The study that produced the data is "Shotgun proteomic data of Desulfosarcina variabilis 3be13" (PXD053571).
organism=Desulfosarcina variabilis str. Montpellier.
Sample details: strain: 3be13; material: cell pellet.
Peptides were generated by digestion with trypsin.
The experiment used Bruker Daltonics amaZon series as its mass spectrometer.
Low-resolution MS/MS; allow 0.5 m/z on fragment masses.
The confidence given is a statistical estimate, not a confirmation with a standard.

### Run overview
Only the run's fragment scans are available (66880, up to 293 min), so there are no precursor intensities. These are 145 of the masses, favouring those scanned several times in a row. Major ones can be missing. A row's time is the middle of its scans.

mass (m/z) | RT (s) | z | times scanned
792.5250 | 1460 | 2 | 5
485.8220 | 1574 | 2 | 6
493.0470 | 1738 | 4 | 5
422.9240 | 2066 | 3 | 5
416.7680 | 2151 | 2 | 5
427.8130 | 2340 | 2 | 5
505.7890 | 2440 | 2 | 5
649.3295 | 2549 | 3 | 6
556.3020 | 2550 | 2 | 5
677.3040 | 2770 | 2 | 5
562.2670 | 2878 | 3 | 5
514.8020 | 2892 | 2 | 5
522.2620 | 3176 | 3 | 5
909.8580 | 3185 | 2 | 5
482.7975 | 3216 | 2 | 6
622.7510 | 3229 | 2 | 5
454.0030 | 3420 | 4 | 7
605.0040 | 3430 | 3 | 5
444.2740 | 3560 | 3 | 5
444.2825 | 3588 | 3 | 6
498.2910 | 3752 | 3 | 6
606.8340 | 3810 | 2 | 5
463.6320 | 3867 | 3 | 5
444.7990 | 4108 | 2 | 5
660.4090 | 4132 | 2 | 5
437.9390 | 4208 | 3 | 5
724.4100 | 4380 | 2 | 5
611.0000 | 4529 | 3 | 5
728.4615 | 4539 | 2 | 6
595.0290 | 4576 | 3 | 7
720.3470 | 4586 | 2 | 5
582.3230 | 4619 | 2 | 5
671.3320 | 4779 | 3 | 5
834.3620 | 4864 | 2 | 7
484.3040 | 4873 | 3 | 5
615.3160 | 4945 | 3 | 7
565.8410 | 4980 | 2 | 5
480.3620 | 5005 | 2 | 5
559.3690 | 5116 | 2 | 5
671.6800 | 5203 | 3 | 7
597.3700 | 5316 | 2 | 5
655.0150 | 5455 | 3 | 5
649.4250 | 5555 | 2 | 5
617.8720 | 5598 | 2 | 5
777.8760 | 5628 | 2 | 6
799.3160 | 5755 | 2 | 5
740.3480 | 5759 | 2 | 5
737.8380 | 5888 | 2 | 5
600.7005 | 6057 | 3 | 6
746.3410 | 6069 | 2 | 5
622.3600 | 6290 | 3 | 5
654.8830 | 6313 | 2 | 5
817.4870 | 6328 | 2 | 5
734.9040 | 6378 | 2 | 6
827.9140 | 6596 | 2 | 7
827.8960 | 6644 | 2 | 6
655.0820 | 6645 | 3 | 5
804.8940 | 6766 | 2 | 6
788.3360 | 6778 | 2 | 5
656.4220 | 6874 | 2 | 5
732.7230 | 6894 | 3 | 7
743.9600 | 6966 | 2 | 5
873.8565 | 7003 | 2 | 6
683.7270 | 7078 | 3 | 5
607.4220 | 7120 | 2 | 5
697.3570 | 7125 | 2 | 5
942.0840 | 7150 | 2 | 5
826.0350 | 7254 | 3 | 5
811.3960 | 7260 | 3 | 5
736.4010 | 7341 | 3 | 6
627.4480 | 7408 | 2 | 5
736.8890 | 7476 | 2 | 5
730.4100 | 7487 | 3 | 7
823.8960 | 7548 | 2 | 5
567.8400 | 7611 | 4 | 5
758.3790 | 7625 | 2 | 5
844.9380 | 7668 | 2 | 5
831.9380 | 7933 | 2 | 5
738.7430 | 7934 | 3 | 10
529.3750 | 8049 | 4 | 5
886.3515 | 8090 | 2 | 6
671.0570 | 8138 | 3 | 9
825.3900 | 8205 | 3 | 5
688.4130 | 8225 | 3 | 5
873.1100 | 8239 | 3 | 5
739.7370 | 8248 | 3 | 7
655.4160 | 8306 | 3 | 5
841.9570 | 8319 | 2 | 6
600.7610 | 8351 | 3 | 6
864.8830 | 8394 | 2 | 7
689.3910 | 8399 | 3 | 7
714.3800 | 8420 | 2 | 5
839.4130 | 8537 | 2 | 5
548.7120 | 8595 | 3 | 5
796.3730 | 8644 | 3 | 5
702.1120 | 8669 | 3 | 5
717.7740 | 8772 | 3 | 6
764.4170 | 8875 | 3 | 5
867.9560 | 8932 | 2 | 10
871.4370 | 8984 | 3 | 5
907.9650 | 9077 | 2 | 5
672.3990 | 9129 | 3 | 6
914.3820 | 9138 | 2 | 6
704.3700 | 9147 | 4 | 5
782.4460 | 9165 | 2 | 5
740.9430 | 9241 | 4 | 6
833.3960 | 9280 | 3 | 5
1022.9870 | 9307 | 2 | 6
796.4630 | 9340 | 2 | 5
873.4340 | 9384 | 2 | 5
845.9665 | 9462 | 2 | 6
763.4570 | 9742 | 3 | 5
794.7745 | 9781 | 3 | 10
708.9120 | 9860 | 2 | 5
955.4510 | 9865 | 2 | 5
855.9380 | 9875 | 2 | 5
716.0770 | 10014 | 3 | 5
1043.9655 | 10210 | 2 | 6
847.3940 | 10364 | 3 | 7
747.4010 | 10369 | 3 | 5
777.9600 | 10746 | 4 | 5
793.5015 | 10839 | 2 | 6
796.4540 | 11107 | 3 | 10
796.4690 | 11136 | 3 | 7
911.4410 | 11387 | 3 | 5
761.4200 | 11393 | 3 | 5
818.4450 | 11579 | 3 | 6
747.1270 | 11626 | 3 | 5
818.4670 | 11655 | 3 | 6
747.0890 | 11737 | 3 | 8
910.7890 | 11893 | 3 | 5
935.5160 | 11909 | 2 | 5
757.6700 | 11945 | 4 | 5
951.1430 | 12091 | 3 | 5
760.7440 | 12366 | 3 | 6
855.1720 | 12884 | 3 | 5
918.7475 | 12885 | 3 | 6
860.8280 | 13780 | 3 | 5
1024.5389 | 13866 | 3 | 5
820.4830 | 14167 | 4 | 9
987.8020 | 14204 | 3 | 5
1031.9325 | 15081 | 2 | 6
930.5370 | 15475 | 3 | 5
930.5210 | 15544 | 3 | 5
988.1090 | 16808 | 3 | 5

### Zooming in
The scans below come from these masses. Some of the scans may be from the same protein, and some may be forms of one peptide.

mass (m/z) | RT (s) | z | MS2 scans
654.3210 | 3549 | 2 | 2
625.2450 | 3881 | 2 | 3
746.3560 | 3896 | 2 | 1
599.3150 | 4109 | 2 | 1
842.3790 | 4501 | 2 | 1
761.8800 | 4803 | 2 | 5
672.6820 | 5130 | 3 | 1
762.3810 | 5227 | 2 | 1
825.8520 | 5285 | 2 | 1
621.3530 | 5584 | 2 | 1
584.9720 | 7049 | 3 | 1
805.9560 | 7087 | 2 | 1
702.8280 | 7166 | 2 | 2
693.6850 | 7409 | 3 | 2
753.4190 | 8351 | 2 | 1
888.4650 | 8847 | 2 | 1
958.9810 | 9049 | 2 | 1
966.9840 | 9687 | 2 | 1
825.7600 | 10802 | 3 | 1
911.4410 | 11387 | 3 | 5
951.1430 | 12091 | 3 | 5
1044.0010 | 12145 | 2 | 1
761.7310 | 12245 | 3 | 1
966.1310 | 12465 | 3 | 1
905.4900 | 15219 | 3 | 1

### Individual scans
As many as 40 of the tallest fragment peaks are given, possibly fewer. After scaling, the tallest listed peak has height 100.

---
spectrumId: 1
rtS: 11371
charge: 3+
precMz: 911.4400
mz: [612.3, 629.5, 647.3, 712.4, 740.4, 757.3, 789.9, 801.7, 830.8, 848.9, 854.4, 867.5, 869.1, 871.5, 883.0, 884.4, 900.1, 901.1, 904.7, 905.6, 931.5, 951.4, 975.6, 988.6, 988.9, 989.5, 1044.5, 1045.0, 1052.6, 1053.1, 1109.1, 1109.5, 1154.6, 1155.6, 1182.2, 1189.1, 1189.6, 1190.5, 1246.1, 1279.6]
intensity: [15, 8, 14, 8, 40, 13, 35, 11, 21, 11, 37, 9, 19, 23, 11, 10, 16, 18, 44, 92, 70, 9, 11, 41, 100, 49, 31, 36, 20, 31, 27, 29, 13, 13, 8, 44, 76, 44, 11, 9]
Assignments:
647.3: y10^2
789.9: y13^2 +PGM
883.0: y14^2 +W
931.5: y15^2 +P
988.9: y16^2 +N
1052.6: y17^2 +Q
1109.5: y18^2 +I
1189.1: y19^2 +C(+57.02)
869.1: y21^3 +NI
629.5: b6
757.3: b7 +Q
871.5: b8 +N
1154.6: b10 +PW
1279.6: b22^2
612.3: b6-17
951.4: b9-17
848.9: b15-18^2
905.6: p-18^3
Candidate: AGNIC(+57.02)IQNPWPGMFQTIWGDRDR
Reliability: 0.90
Not ruled out: none
From: Acetate--CoA ligase (acs, A0A5K7YUW1, Desulfosarcina widdelii)

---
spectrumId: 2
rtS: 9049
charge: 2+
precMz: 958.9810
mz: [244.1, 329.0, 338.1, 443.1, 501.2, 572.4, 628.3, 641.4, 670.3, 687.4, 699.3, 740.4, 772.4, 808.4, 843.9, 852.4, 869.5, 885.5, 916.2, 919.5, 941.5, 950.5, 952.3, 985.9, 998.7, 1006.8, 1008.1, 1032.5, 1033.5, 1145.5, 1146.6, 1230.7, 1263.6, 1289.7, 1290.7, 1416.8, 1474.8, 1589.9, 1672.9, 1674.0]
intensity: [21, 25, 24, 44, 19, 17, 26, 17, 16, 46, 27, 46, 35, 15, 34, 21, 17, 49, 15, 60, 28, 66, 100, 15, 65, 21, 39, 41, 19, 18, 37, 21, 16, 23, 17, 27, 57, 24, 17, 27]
Assignments:
338.1: y2 +YR
501.2: y3 +Y
572.4: y4 +A
687.4: y5 +D
919.5: y7 +TM
1032.5: y8 +I
1145.5: y9 +L
1589.9: y14
772.4: b8
885.5: b9 +L
998.7: b10 +I
1230.7: b12 +TM
1416.8: b14 +DA
670.3: y5-17
1033.5: y8+i
Candidate: IVDSGSNVLITMDAYYR
Reliability: 0.99
Not ruled out: none
From: Acetate--CoA ligase (acs, A0A5K7YUW1, Desulfosarcina widdelii)

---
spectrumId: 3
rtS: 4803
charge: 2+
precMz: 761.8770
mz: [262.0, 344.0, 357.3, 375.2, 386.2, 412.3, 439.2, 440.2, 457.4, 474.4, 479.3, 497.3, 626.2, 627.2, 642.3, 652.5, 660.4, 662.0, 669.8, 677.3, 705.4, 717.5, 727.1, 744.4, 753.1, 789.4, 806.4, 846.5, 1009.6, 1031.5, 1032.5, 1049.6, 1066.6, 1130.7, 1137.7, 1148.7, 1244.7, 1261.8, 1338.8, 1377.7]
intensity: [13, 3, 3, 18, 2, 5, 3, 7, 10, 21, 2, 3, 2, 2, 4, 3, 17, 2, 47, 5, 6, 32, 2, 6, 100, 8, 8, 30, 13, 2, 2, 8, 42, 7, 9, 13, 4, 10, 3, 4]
Assignments:
262.0: y2 +DK
375.2: y3 +I
474.4: y4 +V
717.5: y7 +GSV
846.5: y8 +E
1009.6: y9 +Y
1066.6: y10 +G
1137.7: y11 +A
1338.8: y13 +SN
669.8: y13^2
705.4: y14^2 +A
386.2: b4
677.3: b7 +AGY
806.4: b8 +E
1049.6: b11 +GSV
1148.7: b12 +V
1261.8: b13 +I
357.3: y3-18
439.2: b5-18
440.2: b5-17
497.3: b6-17
789.4: b8-17
1031.5: b11-18
1130.7: b12-18
1244.7: b13-17
457.4: b5 or y4-17
660.4: y6 or b7-17
753.1: p-18^2
Candidate: IASNAGYEGSVVIDK
Reliability: 0.99
Not ruled out: none
From: Chaperonin GroEL (groL_1, A0A5K7ZKW5, Desulfosarcina ovata)

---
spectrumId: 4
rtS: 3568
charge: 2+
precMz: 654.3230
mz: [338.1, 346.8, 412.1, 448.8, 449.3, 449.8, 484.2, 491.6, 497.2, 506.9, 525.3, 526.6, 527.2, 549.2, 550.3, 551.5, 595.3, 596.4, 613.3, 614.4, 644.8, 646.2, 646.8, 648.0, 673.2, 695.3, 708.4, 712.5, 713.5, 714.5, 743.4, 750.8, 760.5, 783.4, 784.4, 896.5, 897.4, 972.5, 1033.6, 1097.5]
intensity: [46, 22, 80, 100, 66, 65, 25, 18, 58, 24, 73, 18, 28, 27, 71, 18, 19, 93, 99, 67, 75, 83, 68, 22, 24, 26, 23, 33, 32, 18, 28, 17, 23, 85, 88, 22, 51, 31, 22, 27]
Assignments:
484.2: y4
613.3: y5 +E
712.5: y6 +V
783.4: y7 +A
896.5: y8 +I
448.8: y8^2
412.1: b4
525.3: b5 +I
596.4: b6 +A
695.3: b7 +V
595.3: y5-18
646.2: p-17^2
Candidate: (-17.03)-QNADIAVEHAEK
Reliability: 0.99
Not ruled out: none
From: Acetate--CoA ligase (acs, A0A5K7YUW1, Desulfosarcina widdelii)

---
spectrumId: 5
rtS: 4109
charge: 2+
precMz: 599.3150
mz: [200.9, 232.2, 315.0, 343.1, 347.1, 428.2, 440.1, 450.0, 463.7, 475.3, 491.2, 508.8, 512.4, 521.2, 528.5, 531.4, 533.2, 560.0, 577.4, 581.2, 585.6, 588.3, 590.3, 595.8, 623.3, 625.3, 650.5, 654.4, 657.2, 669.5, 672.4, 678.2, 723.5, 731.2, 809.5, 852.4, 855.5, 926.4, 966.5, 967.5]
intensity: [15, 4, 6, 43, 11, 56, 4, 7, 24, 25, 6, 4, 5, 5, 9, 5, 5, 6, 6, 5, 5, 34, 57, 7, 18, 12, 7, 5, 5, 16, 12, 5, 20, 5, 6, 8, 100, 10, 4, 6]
Assignments:
232.2: y2 +GR
347.1: y3 +D
475.3: y4 +Q
588.3: y5 +I
855.5: y8 +PGL
428.2: y8^2
926.4: y9 +A
463.7: y9^2
528.5: y10^2 +E
343.1: b4
723.5: b8
966.5: b10 +QD
590.3: p-18^2
Candidate: AAEAPGLIQDGR
Reliability: 0.99
Not ruled out: none
From: C4-dicarboxylate ABC transporter substrate-binding protein (DSCW_28390, A0A5K7Z0C8, Desulfosarcina widdelii)

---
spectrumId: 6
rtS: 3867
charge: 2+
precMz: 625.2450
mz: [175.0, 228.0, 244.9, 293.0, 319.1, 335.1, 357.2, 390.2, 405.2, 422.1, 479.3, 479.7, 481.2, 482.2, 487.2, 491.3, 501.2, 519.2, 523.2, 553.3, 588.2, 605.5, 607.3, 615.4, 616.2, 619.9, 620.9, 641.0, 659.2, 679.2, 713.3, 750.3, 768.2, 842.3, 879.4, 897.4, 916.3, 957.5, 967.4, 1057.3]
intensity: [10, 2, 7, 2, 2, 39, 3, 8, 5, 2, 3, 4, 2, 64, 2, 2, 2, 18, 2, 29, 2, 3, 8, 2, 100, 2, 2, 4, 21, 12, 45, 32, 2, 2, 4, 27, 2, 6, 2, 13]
Assignments:
175.0: y1 +R
335.1: y2 +C(+57.02)
482.2: y3 +F
553.3: y4 +A
713.3: y5 +C(+57.02)
357.2: y5^2
957.5: y7 +DE
479.7: y7^2
390.2: b3-18
519.2: b4-18
679.2: b5-18
750.3: b6-18
897.4: b7-18
1057.3: b8-18
616.2: p-18^2
Candidate: EYDEC(+57.02)AFC(+57.02)R
Reliability: 0.99
Not ruled out: none
From: 4Fe-4S ferredoxin-type domain-containing protein (DSCW_66220, A0A5K7ZEG2, Desulfosarcina widdelii)

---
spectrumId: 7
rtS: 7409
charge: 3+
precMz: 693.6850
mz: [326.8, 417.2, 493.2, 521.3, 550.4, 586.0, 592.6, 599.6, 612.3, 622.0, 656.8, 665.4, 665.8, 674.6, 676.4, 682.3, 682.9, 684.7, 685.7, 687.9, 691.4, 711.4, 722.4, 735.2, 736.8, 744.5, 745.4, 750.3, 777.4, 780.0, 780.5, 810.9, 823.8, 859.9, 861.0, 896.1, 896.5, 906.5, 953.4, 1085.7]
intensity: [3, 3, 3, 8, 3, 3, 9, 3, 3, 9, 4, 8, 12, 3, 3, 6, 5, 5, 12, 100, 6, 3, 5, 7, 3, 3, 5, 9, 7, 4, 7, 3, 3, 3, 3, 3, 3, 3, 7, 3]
Assignments:
592.6: y5
750.3: y7 +GT
622.0: b12^2
665.8: b13^2 +S
744.5: b15^2 +GT
780.0: b16^2 +A
859.9: b17^2 +C(+57.02)
676.4: y6-17
685.7: b14-17^2
687.9: p-18^3
Candidate: LGVIHSQVFGGFSGTAC(+57.02)ADR
Reliability: 0.99
Not ruled out: none
From: Acetate--CoA ligase (acs, A0A5K7YUW1, Desulfosarcina widdelii)

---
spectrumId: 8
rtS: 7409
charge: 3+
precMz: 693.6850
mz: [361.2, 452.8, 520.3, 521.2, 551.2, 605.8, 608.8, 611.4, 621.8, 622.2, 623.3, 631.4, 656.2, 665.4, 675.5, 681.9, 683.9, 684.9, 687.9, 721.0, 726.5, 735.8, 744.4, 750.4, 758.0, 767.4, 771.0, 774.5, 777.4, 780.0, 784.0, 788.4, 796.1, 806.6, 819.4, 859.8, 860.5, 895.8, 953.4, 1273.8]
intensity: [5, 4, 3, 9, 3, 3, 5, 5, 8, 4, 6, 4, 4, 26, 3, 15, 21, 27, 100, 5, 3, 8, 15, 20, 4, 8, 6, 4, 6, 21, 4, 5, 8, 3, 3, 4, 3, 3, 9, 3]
The same precursor as scan 7 and at about the same time. Recurring here: scan 7's b12^2, b13^2, b15^2, b16^2 and y7.
Assignments:
361.2: y3 +ADR
521.2: y4 +C(+57.02)
750.4: y7 +GTA
623.3: y12^2
520.3: b5
621.8: b12^2
665.4: b13^2 +S
744.4: b15^2 +GT
780.0: b16^2 +A
953.4: b19^2 +C(+57.02)AD
819.4: y8-18
684.9: b14-18^2
771.0: b16-18^2
735.8: b15-17^2 or b15-18^2
687.9: p-18^3
Candidate: LGVIHSQVFGGFSGTAC(+57.02)ADR
Reliability: 0.99
Not ruled out: none
From: Acetate--CoA ligase (acs, A0A5K7YUW1, Desulfosarcina widdelii)

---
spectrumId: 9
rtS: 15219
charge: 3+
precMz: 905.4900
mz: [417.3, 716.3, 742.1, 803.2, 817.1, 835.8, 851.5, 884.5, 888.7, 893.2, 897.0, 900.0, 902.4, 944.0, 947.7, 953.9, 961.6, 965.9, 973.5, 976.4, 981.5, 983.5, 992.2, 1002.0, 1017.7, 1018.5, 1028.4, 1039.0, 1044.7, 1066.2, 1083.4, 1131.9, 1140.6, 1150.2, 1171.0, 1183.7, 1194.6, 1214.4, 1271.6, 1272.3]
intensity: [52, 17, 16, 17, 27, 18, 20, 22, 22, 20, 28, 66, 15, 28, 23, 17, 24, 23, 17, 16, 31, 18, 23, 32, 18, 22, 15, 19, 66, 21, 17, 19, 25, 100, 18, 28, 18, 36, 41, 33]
Assignments: nothing assigned
Candidate: unidentified

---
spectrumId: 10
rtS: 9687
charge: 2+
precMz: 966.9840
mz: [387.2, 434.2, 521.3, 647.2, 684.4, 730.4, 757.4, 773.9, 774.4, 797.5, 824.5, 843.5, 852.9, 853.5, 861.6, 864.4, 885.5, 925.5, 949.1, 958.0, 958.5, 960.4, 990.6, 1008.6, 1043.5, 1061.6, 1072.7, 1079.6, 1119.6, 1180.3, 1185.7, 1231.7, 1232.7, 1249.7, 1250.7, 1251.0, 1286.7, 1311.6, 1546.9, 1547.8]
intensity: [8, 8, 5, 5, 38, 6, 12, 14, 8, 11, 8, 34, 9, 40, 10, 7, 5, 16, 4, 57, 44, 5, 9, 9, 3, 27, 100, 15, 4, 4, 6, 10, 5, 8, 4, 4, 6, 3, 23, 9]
Assignments:
434.2: y4
521.3: y5 +S
684.4: y6 +Y
797.5: y7 +I
925.5: y9 +AG
1072.7: y10 +F
1185.7: y11 +I
1286.7: y12 +T
1546.9: y14 +PY
773.9: y14^2
824.5: y15^2 +T
852.9: y16^2 +G
387.2: b4
647.2: b6 +PY
861.6: b8 +TI
1008.6: b9 +F
1079.6: b10 +A
1249.7: b12 +GI
730.4: b7-18
843.5: b8-18
990.6: b9-18
1061.6: b10-18
1119.6: b11-17
1231.7: b12-18
958.0: p-18^2
1232.7: b12-18+i
1250.7: b12+i
1547.8: y14+i
Candidate: VEGTPYTIFAGIYSDTAK
Reliability: 0.99
Not ruled out: none
From: Single Cache domain-containing protein (DSCO28_51620, A0A5K7ZWP2, Desulfosarcina ovata)

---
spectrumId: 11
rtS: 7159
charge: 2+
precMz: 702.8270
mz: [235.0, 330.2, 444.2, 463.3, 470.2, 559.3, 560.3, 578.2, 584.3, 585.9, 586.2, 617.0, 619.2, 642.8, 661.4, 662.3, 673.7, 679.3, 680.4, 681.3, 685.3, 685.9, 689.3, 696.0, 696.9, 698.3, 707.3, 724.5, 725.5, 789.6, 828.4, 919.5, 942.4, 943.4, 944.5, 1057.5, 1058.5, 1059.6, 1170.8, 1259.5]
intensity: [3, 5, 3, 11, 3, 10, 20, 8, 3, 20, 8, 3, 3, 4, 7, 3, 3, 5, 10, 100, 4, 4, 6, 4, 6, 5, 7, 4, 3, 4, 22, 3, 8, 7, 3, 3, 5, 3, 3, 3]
Assignments:
470.2: y3 +C(+57.02)YK
584.3: y4 +N
681.3: y5 +P
828.4: y6 +F
942.4: y7 +N
1057.5: y8 +D
1170.8: y9 +L
585.9: y9^2
235.0: b2 +FS
463.3: b4 +LD
724.5: b6 +NF
330.2: b3-18
559.3: b5-18
560.3: b5-17
707.3: b6-17
Candidate: FSLDNFPNC(+57.02)YK
Reliability: 0.99
Not ruled out: none
From: Acetate--CoA ligase (acs, A0A5K7YUW1, Desulfosarcina widdelii)

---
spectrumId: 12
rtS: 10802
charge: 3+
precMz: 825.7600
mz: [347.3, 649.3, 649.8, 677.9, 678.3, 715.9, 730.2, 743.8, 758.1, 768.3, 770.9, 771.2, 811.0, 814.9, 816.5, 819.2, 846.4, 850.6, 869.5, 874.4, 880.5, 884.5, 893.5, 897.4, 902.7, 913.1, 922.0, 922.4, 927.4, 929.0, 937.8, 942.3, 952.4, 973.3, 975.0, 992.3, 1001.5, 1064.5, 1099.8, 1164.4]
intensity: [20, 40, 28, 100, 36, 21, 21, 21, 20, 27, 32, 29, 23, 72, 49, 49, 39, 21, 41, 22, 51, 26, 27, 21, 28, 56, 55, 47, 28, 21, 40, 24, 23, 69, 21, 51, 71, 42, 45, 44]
Assignments:
347.3: y3 +AEK
846.4: y8
880.5: b7
730.2: b12^2
814.9: b14^2 +GI
922.0: b16^2 +DV
1064.5: b19^2 +GDI
1164.4: b21^2 +AE
Candidate: DRVPIIWFQDTSGIDVGDIAEK picked at isotope +1
Reliability: 0.45
Not ruled out: DRIPIVWFQDTSGIDVGDIAEK picked at isotope +1 (0.45)
Another sequence also explains some of the peaks.
From: Glutaconyl-CoA decarboxylase subunit alpha (DSCW_22800, A0A5K7Z4K8, Desulfosarcina widdelii), if the peptide is right

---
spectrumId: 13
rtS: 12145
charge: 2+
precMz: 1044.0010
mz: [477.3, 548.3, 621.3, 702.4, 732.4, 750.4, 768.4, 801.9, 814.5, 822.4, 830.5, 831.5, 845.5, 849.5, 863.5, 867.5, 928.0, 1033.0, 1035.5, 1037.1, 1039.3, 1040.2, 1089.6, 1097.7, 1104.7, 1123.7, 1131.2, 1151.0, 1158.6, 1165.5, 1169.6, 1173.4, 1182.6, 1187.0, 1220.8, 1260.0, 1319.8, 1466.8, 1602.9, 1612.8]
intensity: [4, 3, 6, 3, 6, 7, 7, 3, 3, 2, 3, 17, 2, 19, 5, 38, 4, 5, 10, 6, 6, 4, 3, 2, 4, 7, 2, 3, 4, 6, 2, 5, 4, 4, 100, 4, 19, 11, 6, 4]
Assignments:
477.3: y4
548.3: y5 +A
863.5: y8 +LMA
1123.7: y10 +EM
1220.8: y11 +P
1319.8: y12 +V
1466.8: y13 +F
621.3: b6
768.4: b7 +F
867.5: b8 +V
732.4: y7-18
845.5: y8-18
849.5: b8-18
Candidate: FSSGELFVPEMLMAAQAMK
Reliability: 0.90
Not ruled out: none
From: Corrinoid methyltransferase (DSCW_61510, A0A5K7ZKF4, Desulfosarcina widdelii)

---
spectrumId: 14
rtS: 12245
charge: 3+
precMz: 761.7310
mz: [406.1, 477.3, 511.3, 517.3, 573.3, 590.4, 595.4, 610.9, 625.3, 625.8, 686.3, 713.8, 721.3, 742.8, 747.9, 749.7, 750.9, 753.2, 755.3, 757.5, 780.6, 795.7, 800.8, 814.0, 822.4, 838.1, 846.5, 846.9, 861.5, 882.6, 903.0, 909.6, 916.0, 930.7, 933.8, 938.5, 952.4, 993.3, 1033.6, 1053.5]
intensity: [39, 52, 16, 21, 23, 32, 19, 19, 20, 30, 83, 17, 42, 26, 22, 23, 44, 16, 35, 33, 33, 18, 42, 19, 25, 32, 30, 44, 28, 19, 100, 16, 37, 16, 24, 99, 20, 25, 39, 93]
Assignments:
406.1: y3 +C(+57.02)AR
477.3: y4 +A
590.4: y5 +L
721.3: y6 +M
822.4: y7 +T
846.9: b15^2
573.3: y5-17
838.1: b15-18^2
755.3: p-18^3
Candidate: VTLHMPM(+15.99)VPELPVTMLAC(+57.02)AR picked at isotope +1
Reliability: 0.30
Not ruled out: VTLHMPMVPELP(+15.99)VTMLAC(+57.02)AR picked at isotope +1 (0.15); VTLHM(+15.99)PMVPELPVTMLAC(+57.02)AR picked at isotope +1 (0.10); VTLHMPMVP(+15.99)ELPVTMLAC(+57.02)AR picked at isotope +1 (0.05)
Same sequence; the site is what is uncertain.
From: Acetate--CoA ligase (acs, A0A5K7YUW1, Desulfosarcina widdelii), if the peptide is right

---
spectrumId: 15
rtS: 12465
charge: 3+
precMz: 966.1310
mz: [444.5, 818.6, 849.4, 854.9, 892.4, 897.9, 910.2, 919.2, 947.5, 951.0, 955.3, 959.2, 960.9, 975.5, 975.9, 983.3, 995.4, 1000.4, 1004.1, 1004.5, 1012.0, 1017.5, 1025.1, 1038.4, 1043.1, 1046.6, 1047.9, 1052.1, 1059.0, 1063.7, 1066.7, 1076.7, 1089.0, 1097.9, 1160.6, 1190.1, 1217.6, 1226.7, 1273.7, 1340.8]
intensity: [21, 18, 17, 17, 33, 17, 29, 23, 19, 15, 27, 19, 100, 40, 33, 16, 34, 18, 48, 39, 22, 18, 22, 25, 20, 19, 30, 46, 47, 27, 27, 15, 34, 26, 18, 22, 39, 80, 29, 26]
Assignments: nothing assigned
Candidate: unassigned

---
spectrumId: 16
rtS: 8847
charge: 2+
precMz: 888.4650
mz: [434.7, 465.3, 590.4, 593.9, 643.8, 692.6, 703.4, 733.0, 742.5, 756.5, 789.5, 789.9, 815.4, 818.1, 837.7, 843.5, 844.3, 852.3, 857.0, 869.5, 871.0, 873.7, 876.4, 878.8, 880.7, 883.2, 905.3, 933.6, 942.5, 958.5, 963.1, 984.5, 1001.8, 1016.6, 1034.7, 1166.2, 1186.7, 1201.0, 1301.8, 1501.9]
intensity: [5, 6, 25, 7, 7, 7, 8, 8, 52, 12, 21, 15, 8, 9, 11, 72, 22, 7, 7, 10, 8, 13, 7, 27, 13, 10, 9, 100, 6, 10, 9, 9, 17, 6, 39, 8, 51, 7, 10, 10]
Assignments:
742.5: y6
843.5: y7 +T
942.5: y8 +V
1186.7: y10 +PF
593.9: y10^2
1301.8: y11 +D
733.0: y12^2 +Y
789.5: y13^2 +I
590.4: b5
933.6: b8 +PFV
1034.7: b9 +T
1501.9: b13
1016.6: b9-18
844.3: y7+i
Candidate: VVIYDPFVTPEQIQK
Reliability: 0.99
Not ruled out: none
From: D-3-phosphoglycerate dehydrogenase (serA_1, A0A5K7ZCU7, Desulfosarcina ovata)

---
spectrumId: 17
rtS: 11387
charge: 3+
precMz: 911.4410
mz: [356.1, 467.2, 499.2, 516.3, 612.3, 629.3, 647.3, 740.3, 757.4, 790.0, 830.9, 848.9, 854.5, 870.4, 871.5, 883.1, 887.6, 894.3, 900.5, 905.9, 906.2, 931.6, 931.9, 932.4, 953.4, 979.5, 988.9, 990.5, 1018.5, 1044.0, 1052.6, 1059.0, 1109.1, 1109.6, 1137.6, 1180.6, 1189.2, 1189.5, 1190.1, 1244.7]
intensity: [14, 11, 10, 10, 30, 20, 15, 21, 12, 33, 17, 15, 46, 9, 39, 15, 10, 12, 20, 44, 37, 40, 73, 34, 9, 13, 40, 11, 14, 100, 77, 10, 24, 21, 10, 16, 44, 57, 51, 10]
The same precursor as scan 1 and at about the same time. The peaks in common include that scan's y10^2, y13^2, y14^2, y15^2, y16^2, y17^2, y18^2 and y19^2.
Assignments:
1018.5: y8
647.3: y10^2 +FQ
790.0: y13^2 +PGM
883.1: y14^2 +W
931.9: y15^2 +P
988.9: y16^2 +N
1052.6: y17^2 +Q
1109.1: y18^2 +I
1189.5: y19^2 +C(+57.02)
830.9: y20^3 +I
356.1: b4
516.3: b5 +C(+57.02)
629.3: b6 +I
757.4: b7 +Q
871.5: b8 +N
900.5: y7-17
979.5: y16-18^2
499.2: b5-17
612.3: b6-17
740.3: b7-17
1137.6: b10-17
848.9: b15-18^2
Candidate: AGNIC(+57.02)IQNPWPGMFQTIWGDRDR
Reliability: 0.90
Not ruled out: none
From: Acetate--CoA ligase (acs, A0A5K7YUW1, Desulfosarcina widdelii)

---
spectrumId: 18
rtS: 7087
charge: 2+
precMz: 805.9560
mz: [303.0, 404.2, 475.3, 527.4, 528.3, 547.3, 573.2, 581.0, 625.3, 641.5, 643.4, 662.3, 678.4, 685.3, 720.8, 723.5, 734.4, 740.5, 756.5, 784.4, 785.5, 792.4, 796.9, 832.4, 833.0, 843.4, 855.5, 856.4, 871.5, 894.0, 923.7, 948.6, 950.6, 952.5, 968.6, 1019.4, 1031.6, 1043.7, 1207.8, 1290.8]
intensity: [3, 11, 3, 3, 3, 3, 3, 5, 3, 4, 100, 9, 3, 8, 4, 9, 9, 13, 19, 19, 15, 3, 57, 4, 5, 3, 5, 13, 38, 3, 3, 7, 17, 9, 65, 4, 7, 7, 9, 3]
Assignments:
404.2: y3 +TKR
475.3: y4 +A
643.4: y6 +PA
756.5: y7 +I
871.5: y8 +D
527.4: b6
641.5: b7 +N
740.5: b8 +V
855.5: b9 +D
968.6: b10 +I
1207.8: b13 +PAA
723.5: b8-17
950.6: b10-18
1290.8: b14-18
796.9: p-18^2
Candidate: AGIGLDNVDIPAATKR
Reliability: 0.99
Not ruled out: none
From: D-3-phosphoglycerate dehydrogenase (serA_1, A0A5K7ZCU7, Desulfosarcina ovata)

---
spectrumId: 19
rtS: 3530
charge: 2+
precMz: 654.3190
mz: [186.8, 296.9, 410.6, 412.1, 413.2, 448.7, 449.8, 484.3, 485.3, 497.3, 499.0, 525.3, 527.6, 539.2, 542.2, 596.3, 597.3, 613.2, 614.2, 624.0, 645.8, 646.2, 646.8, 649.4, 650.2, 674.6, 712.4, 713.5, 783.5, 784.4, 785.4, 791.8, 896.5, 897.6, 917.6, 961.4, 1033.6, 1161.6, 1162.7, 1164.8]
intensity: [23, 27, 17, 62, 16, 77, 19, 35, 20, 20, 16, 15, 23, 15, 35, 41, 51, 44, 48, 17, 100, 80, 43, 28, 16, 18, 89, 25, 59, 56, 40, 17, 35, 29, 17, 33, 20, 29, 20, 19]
The same precursor as scan 4. Shared peaks include scan 4's b5, b6, y4, y5, y6, y7, y8 and y8^2.
Assignments:
484.3: y4
613.2: y5 +E
712.4: y6 +V
783.5: y7 +A
896.5: y8 +I
448.7: y8^2
542.2: y10^2 +AD
296.9: b3 +(-17.03)-QNA
412.1: b4 +D
525.3: b5 +I
596.3: b6 +A
961.4: b9 +VEH
1161.6: b11 +AE
497.3: a5
646.2: p-17^2
413.2: b4+i
713.5: y6+i
1162.7: b11+i
Candidate: (-17.03)-QNADIAVEHAEK
Reliability: 0.99
Not ruled out: none
From: Acetate--CoA ligase (acs, A0A5K7YUW1, Desulfosarcina widdelii)

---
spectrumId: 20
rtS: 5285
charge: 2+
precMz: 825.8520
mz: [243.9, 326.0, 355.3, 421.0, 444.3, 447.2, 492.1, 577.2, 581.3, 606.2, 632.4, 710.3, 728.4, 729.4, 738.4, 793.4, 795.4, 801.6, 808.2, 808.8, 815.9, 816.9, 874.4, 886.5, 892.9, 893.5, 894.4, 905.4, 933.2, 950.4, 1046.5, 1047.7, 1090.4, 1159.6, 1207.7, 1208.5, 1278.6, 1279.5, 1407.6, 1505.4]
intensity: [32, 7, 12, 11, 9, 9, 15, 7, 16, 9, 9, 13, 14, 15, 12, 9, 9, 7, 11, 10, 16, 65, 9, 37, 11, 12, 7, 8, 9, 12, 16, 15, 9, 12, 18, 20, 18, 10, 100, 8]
Assignments:
444.3: y4
581.3: y5 +H
728.4: y6 +F
886.5: y8 +SA
1046.5: y9 +C(+57.02)
1159.6: y10 +I
1278.6: b11
1407.6: b12 +Q(+0.98)
355.3: y3-18
905.4: b8-18
577.2: a5
710.3: y12^2 or y6-18
816.9: p-18^2
1279.5: b11+i
Candidate: AC(+57.02)EMIC(+57.02)SAFHAQ(+0.98)PK
Reliability: 0.95
Not ruled out: none
From: 4Fe-4S ferredoxin-type domain-containing protein (DSCW_66220, A0A5K7ZEG2, Desulfosarcina widdelii)

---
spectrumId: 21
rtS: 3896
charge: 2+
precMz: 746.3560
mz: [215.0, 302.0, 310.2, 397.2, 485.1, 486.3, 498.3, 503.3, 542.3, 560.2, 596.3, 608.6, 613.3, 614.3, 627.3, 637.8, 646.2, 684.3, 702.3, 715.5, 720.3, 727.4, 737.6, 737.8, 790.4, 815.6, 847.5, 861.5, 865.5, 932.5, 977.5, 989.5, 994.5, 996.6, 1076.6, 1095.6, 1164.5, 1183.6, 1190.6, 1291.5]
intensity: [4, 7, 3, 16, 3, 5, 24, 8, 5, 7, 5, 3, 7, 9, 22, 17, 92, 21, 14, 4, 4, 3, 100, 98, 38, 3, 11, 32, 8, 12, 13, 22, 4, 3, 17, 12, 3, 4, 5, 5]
Assignments:
310.2: y2 +YK
397.2: y3 +S
498.3: y4 +T
627.3: y5 +E
790.4: y6 +Y
861.5: y7 +A
932.5: y8 +A
989.5: y9 +G
1076.6: y10 +S
1190.6: y11 +N
646.2: y12^2 +T
503.3: b5
560.2: b6 +G
702.3: b8 +AA
865.5: b9 +Y
994.5: b10 +E
1095.6: b11 +T
486.3: b5-17
542.3: b6-18
613.3: b7-18
614.3: b7-17
684.3: b8-18
847.5: b9-18
977.5: b10-17
1164.5: b12-18
737.6: p-18^2
Candidate: SLTNSGAAYETSYK
Reliability: 0.99
Not ruled out: none
From: ABC transporter substrate-binding protein (DSCO28_46150, A0A5K7ZUZ5, Desulfosarcina ovata)

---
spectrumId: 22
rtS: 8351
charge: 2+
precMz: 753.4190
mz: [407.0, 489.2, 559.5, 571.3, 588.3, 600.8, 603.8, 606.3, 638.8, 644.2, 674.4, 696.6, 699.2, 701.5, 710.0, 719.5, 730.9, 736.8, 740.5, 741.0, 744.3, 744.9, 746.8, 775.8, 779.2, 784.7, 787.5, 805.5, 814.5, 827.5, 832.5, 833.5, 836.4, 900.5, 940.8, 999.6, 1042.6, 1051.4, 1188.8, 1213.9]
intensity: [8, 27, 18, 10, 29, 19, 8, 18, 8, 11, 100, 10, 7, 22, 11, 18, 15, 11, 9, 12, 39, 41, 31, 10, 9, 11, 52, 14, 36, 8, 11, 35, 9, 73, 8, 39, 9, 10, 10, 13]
Assignments:
559.5: y5
674.4: y6 +D
787.5: y7 +L
900.5: y8 +I
999.6: y9 +V
606.3: b5
719.5: b6 +I
832.5: b7 +L
489.2: b4-18
588.3: b5-18
701.5: b6-18
814.5: b7-18
744.9: p-18^2
Candidate: YETIVILDPDLSK
Reliability: 0.95
Not ruled out: none
From: Small ribosomal subunit protein bS6 (rpsF, A0A5K7ZQE2, Desulfosarcina ovata)

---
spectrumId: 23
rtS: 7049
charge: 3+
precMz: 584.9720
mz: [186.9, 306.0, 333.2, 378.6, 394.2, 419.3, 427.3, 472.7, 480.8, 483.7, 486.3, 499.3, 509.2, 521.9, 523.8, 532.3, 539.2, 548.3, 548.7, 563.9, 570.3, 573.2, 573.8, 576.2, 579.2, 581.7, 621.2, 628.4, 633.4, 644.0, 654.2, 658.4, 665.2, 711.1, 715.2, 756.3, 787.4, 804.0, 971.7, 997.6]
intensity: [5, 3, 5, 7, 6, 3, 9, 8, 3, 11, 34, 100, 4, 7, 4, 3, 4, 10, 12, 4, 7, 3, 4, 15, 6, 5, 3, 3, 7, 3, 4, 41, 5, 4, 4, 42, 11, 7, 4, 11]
Assignments:
333.2: y2 +WK
658.4: y5 +PEV
787.4: y6 +E
394.2: y6^2
997.6: y8 +PI
499.3: y8^2
563.9: y9^2 +E
570.3: b5
756.3: b7 +GE
427.3: b8^2 +P
483.7: b9^2 +I
548.7: b10^2 +E
711.1: b13^2 +PEV
804.0: b14^2 +W
539.2: b10-18^2
Candidate: HMTTVGEPIEPEVWK
Reliability: 0.99
Not ruled out: none
From: Acetate--CoA ligase (acs, A0A5K7YUW1, Desulfosarcina widdelii)

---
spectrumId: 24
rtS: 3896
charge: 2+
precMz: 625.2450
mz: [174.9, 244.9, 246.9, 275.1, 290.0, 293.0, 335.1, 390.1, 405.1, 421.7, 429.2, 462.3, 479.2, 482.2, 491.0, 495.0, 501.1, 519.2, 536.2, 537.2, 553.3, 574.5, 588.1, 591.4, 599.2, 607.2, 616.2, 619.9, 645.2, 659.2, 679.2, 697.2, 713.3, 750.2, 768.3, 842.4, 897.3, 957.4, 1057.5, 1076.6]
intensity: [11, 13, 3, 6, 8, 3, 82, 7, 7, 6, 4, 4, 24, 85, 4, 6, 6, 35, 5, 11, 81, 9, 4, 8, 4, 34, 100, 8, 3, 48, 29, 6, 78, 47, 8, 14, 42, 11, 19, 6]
Same precursor as scan 6 and at about the same time. The peaks in common include scan 6's y2, y3, y4, y5 and y7.
Assignments:
335.1: y2 +C(+57.02)R
482.2: y3 +F
553.3: y4 +A
713.3: y5 +C(+57.02)
842.4: y6 +E
421.7: y6^2
957.4: y7 +D
479.2: y7^2
537.2: b4
697.2: b5 +C(+57.02)
768.3: b6 +A
536.2: y4-17
275.1: b2-18
390.1: b3-18
519.2: b4-18
679.2: b5-18
750.2: b6-18
897.3: b7-18
1057.5: b8-18
616.2: p-18^2
Candidate: EYDEC(+57.02)AFC(+57.02)R
Reliability: 0.99
Not ruled out: none
From: 4Fe-4S ferredoxin-type domain-containing protein (DSCW_66220, A0A5K7ZEG2, Desulfosarcina widdelii)

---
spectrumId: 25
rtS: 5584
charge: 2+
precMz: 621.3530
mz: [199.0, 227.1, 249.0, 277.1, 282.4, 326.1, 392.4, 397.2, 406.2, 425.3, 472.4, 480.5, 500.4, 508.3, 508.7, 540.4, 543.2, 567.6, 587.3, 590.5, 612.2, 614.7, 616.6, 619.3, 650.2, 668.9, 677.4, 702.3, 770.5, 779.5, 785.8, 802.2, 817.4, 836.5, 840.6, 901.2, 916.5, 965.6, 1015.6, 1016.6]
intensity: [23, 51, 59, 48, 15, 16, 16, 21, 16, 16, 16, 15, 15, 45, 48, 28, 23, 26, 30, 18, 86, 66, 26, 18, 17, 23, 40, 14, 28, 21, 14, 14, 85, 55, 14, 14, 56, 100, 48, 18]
Assignments:
472.4: y4
587.3: y5 +D
702.3: y6 +D
817.4: y7 +D
916.5: y8 +V
1015.6: y9 +V
508.7: y9^2
227.1: b2 +IL
326.1: b3 +V
425.3: b4 +V
540.4: b5 +D
770.5: b7 +DD
199.0: a2
397.2: a4
612.2: p-18^2
1016.6: y9+i
Candidate: ILVVDDDPVTR
Reliability: 0.99
Not ruled out: none
From: Response regulatory domain-containing protein (DSCO28_22340, A0A5K7ZHI6, Desulfosarcina ovata)

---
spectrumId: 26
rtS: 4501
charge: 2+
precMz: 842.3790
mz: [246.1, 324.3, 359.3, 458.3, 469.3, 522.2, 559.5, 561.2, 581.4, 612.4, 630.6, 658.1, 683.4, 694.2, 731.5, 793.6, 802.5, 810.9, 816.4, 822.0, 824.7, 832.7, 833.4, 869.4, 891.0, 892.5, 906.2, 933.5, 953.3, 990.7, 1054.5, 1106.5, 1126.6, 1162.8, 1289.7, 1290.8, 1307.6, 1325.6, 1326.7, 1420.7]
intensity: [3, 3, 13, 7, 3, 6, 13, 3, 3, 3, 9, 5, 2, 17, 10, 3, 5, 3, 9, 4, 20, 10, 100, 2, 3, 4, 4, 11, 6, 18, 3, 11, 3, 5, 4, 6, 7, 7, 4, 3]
Assignments:
246.1: y2 +AR
359.3: y3 +L
458.3: y4 +V
559.5: y5 +T
630.6: y6 +A
731.5: y7 +T
832.7: y8 +T
933.5: y9 +T
990.7: y10 +G
1162.8: y12 +GD
522.2: b5
694.2: b7 +GD
953.3: b10 +GTT
1054.5: b11 +T
1325.6: b14 +ATV
612.4: y6-18
561.2: b6-18
1307.6: b14-18
1420.7: b15-18
833.4: p-18^2
1326.7: b14+i
Candidate: TSDM(+15.99)AGDGTTTATVLAR
Reliability: 0.99
Not ruled out: none
From: Chaperonin GroEL (groL_1, A0A5K7ZKW5, Desulfosarcina ovata)

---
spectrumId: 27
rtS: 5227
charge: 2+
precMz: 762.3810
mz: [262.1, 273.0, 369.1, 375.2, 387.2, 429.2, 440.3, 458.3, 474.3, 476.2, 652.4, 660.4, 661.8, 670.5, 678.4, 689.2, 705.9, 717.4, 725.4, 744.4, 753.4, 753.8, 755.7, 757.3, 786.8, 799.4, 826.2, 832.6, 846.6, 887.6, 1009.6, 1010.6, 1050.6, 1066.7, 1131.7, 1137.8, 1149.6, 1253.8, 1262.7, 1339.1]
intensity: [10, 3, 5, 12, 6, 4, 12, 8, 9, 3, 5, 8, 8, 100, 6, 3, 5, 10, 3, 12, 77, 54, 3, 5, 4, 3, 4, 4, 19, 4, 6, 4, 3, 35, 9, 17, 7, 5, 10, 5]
Against scan 3, this peptide measures about 1.01 Da heavier. Shared peaks include that scan's y2, y3, y4, y7, y8, y9, y10 and y11.
Assignments:
262.1: y2 +DK
375.2: y3 +I
474.3: y4 +V
717.4: y7 +GSV
846.6: y8 +E
1009.6: y9 +Y
1066.7: y10 +G
1137.8: y11 +A
670.5: y13^2 +SN(+0.98)
705.9: y14^2 +A
387.2: b4
458.3: b5 +A
678.4: b7 +GY
1050.6: b11
1149.6: b12 +V
1262.7: b13 +I
369.1: b4-18
440.3: b5-18
1131.7: b12-18
753.4: p-18^2
1010.6: y9+i
Candidate: IASN(+0.98)AGYEGSVVIDK
Reliability: 0.95
Not ruled out: none
From: Chaperonin GroEL (groL_1, A0A5K7ZKW5, Desulfosarcina ovata)

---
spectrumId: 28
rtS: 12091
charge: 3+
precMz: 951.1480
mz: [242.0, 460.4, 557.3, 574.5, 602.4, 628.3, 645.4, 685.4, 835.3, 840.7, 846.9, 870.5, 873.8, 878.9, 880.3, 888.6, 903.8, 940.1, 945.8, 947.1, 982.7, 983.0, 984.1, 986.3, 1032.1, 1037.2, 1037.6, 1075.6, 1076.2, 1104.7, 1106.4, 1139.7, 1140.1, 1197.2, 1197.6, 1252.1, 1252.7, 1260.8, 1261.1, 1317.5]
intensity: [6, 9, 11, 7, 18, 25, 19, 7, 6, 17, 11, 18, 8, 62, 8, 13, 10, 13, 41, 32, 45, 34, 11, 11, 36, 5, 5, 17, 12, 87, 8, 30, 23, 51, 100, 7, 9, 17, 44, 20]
Assignments:
602.4: y5
846.9: y15^2
947.1: y17^2 +SL
982.7: y18^2 +A
1032.1: y19^2 +V
1075.6: y20^2 +S
1139.7: y22^2 +AG
1261.1: y24^2 +QN
1317.5: y25^2 +L
878.9: y25^3
460.4: b4
574.5: b5 +N
645.4: b6 +A
888.6: b9 +GSV
557.3: b5-17
628.3: b6-17
685.4: b7-17
870.5: b9-18
903.8: y16^2 or b18^2
Candidate: FALQNAGSVASLMLTTEAMIAEKPDDK
Reliability: 0.90
Not ruled out: none
From: Chaperonin GroEL (groL_1, A0A5K7ZKW5, Desulfosarcina ovata)

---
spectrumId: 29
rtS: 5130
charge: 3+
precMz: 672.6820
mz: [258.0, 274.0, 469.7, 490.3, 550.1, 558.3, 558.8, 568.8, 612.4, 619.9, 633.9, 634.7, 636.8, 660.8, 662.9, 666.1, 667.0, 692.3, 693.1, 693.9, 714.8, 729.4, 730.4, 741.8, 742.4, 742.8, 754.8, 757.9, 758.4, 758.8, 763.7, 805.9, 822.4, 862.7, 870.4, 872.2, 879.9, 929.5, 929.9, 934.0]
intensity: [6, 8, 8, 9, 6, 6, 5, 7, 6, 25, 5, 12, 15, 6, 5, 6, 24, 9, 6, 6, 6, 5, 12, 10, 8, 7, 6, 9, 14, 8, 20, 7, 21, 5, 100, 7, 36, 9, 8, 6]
Assignments:
490.3: y5
558.3: y11^2
636.8: y12^2 +R
729.4: y13^2 +W
757.9: y14^2 +G
822.4: y15^2 +E
879.9: y16^2 +D
929.5: y17^2 +V
258.0: b3 +SAV
763.7: b14^2
667.0: p-18^3
Candidate: SAVDEGWRPVSDQVGQTGK
Reliability: 0.99
Not ruled out: none
From: Electron transfer flavoprotein subunit alpha (etfA_4, A0A5K7ZTK2, Desulfosarcina ovata)

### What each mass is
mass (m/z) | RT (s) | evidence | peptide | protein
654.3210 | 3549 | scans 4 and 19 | (-17.03)-QNADIAVEHAEK | acs
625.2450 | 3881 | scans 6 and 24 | EYDEC(+57.02)AFC(+57.02)R | 4Fe-4S ferredoxin-type domain-containing protein (A0A5K7ZEG2)
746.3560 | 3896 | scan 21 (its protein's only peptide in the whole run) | SLTNSGAAYETSYK | ABC transporter substrate-binding protein (A0A5K7ZUZ5) (rests on one peptide)
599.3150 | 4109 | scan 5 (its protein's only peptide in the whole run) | AAEAPGLIQDGR | C4-dicarboxylate ABC transporter substrate-binding protein (A0A5K7Z0C8) (rests on one peptide)
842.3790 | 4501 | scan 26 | TSDM(+15.99)AGDGTTTATVLAR | Chaperonin GroEL (A0A5K7ZKW5)
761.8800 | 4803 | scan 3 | IASNAGYEGSVVIDK | Chaperonin GroEL (A0A5K7ZKW5)
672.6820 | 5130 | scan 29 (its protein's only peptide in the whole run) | SAVDEGWRPVSDQVGQTGK | Electron transfer flavoprotein subunit alpha (A0A5K7ZTK2) (rests on one peptide)
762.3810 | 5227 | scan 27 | IASN(+0.98)AGYEGSVVIDK | Chaperonin GroEL (A0A5K7ZKW5)
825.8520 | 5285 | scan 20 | AC(+57.02)EMIC(+57.02)SAFHAQ(+0.98)PK | 4Fe-4S ferredoxin-type domain-containing protein (A0A5K7ZEG2)
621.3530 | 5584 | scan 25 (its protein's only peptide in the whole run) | ILVVDDDPVTR | Response regulatory domain-containing protein (A0A5K7ZHI6) (rests on one peptide)
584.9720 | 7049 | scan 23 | HMTTVGEPIEPEVWK | acs
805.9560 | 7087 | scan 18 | AGIGLDNVDIPAATKR | D-3-phosphoglycerate dehydrogenase (A0A5K7ZCU7)
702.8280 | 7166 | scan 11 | FSLDNFPNC(+57.02)YK | acs
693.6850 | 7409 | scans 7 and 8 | LGVIHSQVFGGFSGTAC(+57.02)ADR | acs
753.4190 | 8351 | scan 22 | YETIVILDPDLSK | rpsF
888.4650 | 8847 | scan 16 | VVIYDPFVTPEQIQK | D-3-phosphoglycerate dehydrogenase (A0A5K7ZCU7)
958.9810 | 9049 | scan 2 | IVDSGSNVLITMDAYYR | acs
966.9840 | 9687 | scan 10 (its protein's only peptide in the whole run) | VEGTPYTIFAGIYSDTAK | Single Cache domain-containing protein (A0A5K7ZWP2) (rests on one peptide)
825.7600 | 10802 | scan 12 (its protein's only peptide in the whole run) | DRVPIIWFQDTSGIDVGDIAEK picked at isotope +1 (only a guess) | Glutaconyl-CoA decarboxylase subunit alpha (A0A5K7Z4K8), if the peptide is right (rests on one peptide)
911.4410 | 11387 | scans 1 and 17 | AGNIC(+57.02)IQNPWPGMFQTIWGDRDR | acs
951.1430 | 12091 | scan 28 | FALQNAGSVASLMLTTEAMIAEKPDDK | Chaperonin GroEL (A0A5K7ZKW5)
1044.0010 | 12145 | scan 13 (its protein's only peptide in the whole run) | FSSGELFVPEMLMAAQAMK | Corrinoid methyltransferase (A0A5K7ZKF4) (rests on one peptide)
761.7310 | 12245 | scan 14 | VTLHMPM(+15.99)VPELPVTMLAC(+57.02)AR picked at isotope +1 (only a guess) | acs, if the peptide is right
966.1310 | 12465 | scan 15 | unassigned | -
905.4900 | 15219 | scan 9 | unassigned | -

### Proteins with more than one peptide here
- Scans 1, 2, 4, 7, 8, 11, 17, 19 and 23: 6 peptides of Acetate--CoA ligase (acs, A0A5K7YUW1, Desulfosarcina widdelii). These scans cover residues 45-55, 169-205, 214-225, 402-416 and 483-505 of its 677 residues. Scan 14 may belong here too.
- Scans 3, 26, 27 and 28: 3 peptides of Chaperonin GroEL (groL_1, A0A5K7ZKW5, Desulfosarcina ovata). These scans cover residues 81-97, 453-467 and 501-527 of its 553 residues.
- Scans 6, 20 and 24: 2 peptides of 4Fe-4S ferredoxin-type domain-containing protein (DSCW_66220, A0A5K7ZEG2, Desulfosarcina widdelii). These scans cover residues 23-36 and 83-91 of its 178 residues.
- Scans 16 and 18: 2 peptides of D-3-phosphoglycerate dehydrogenase (serA_1, A0A5K7ZCU7, Desulfosarcina ovata). These scans cover residues 72-87 and 167-181 of its 527 residues.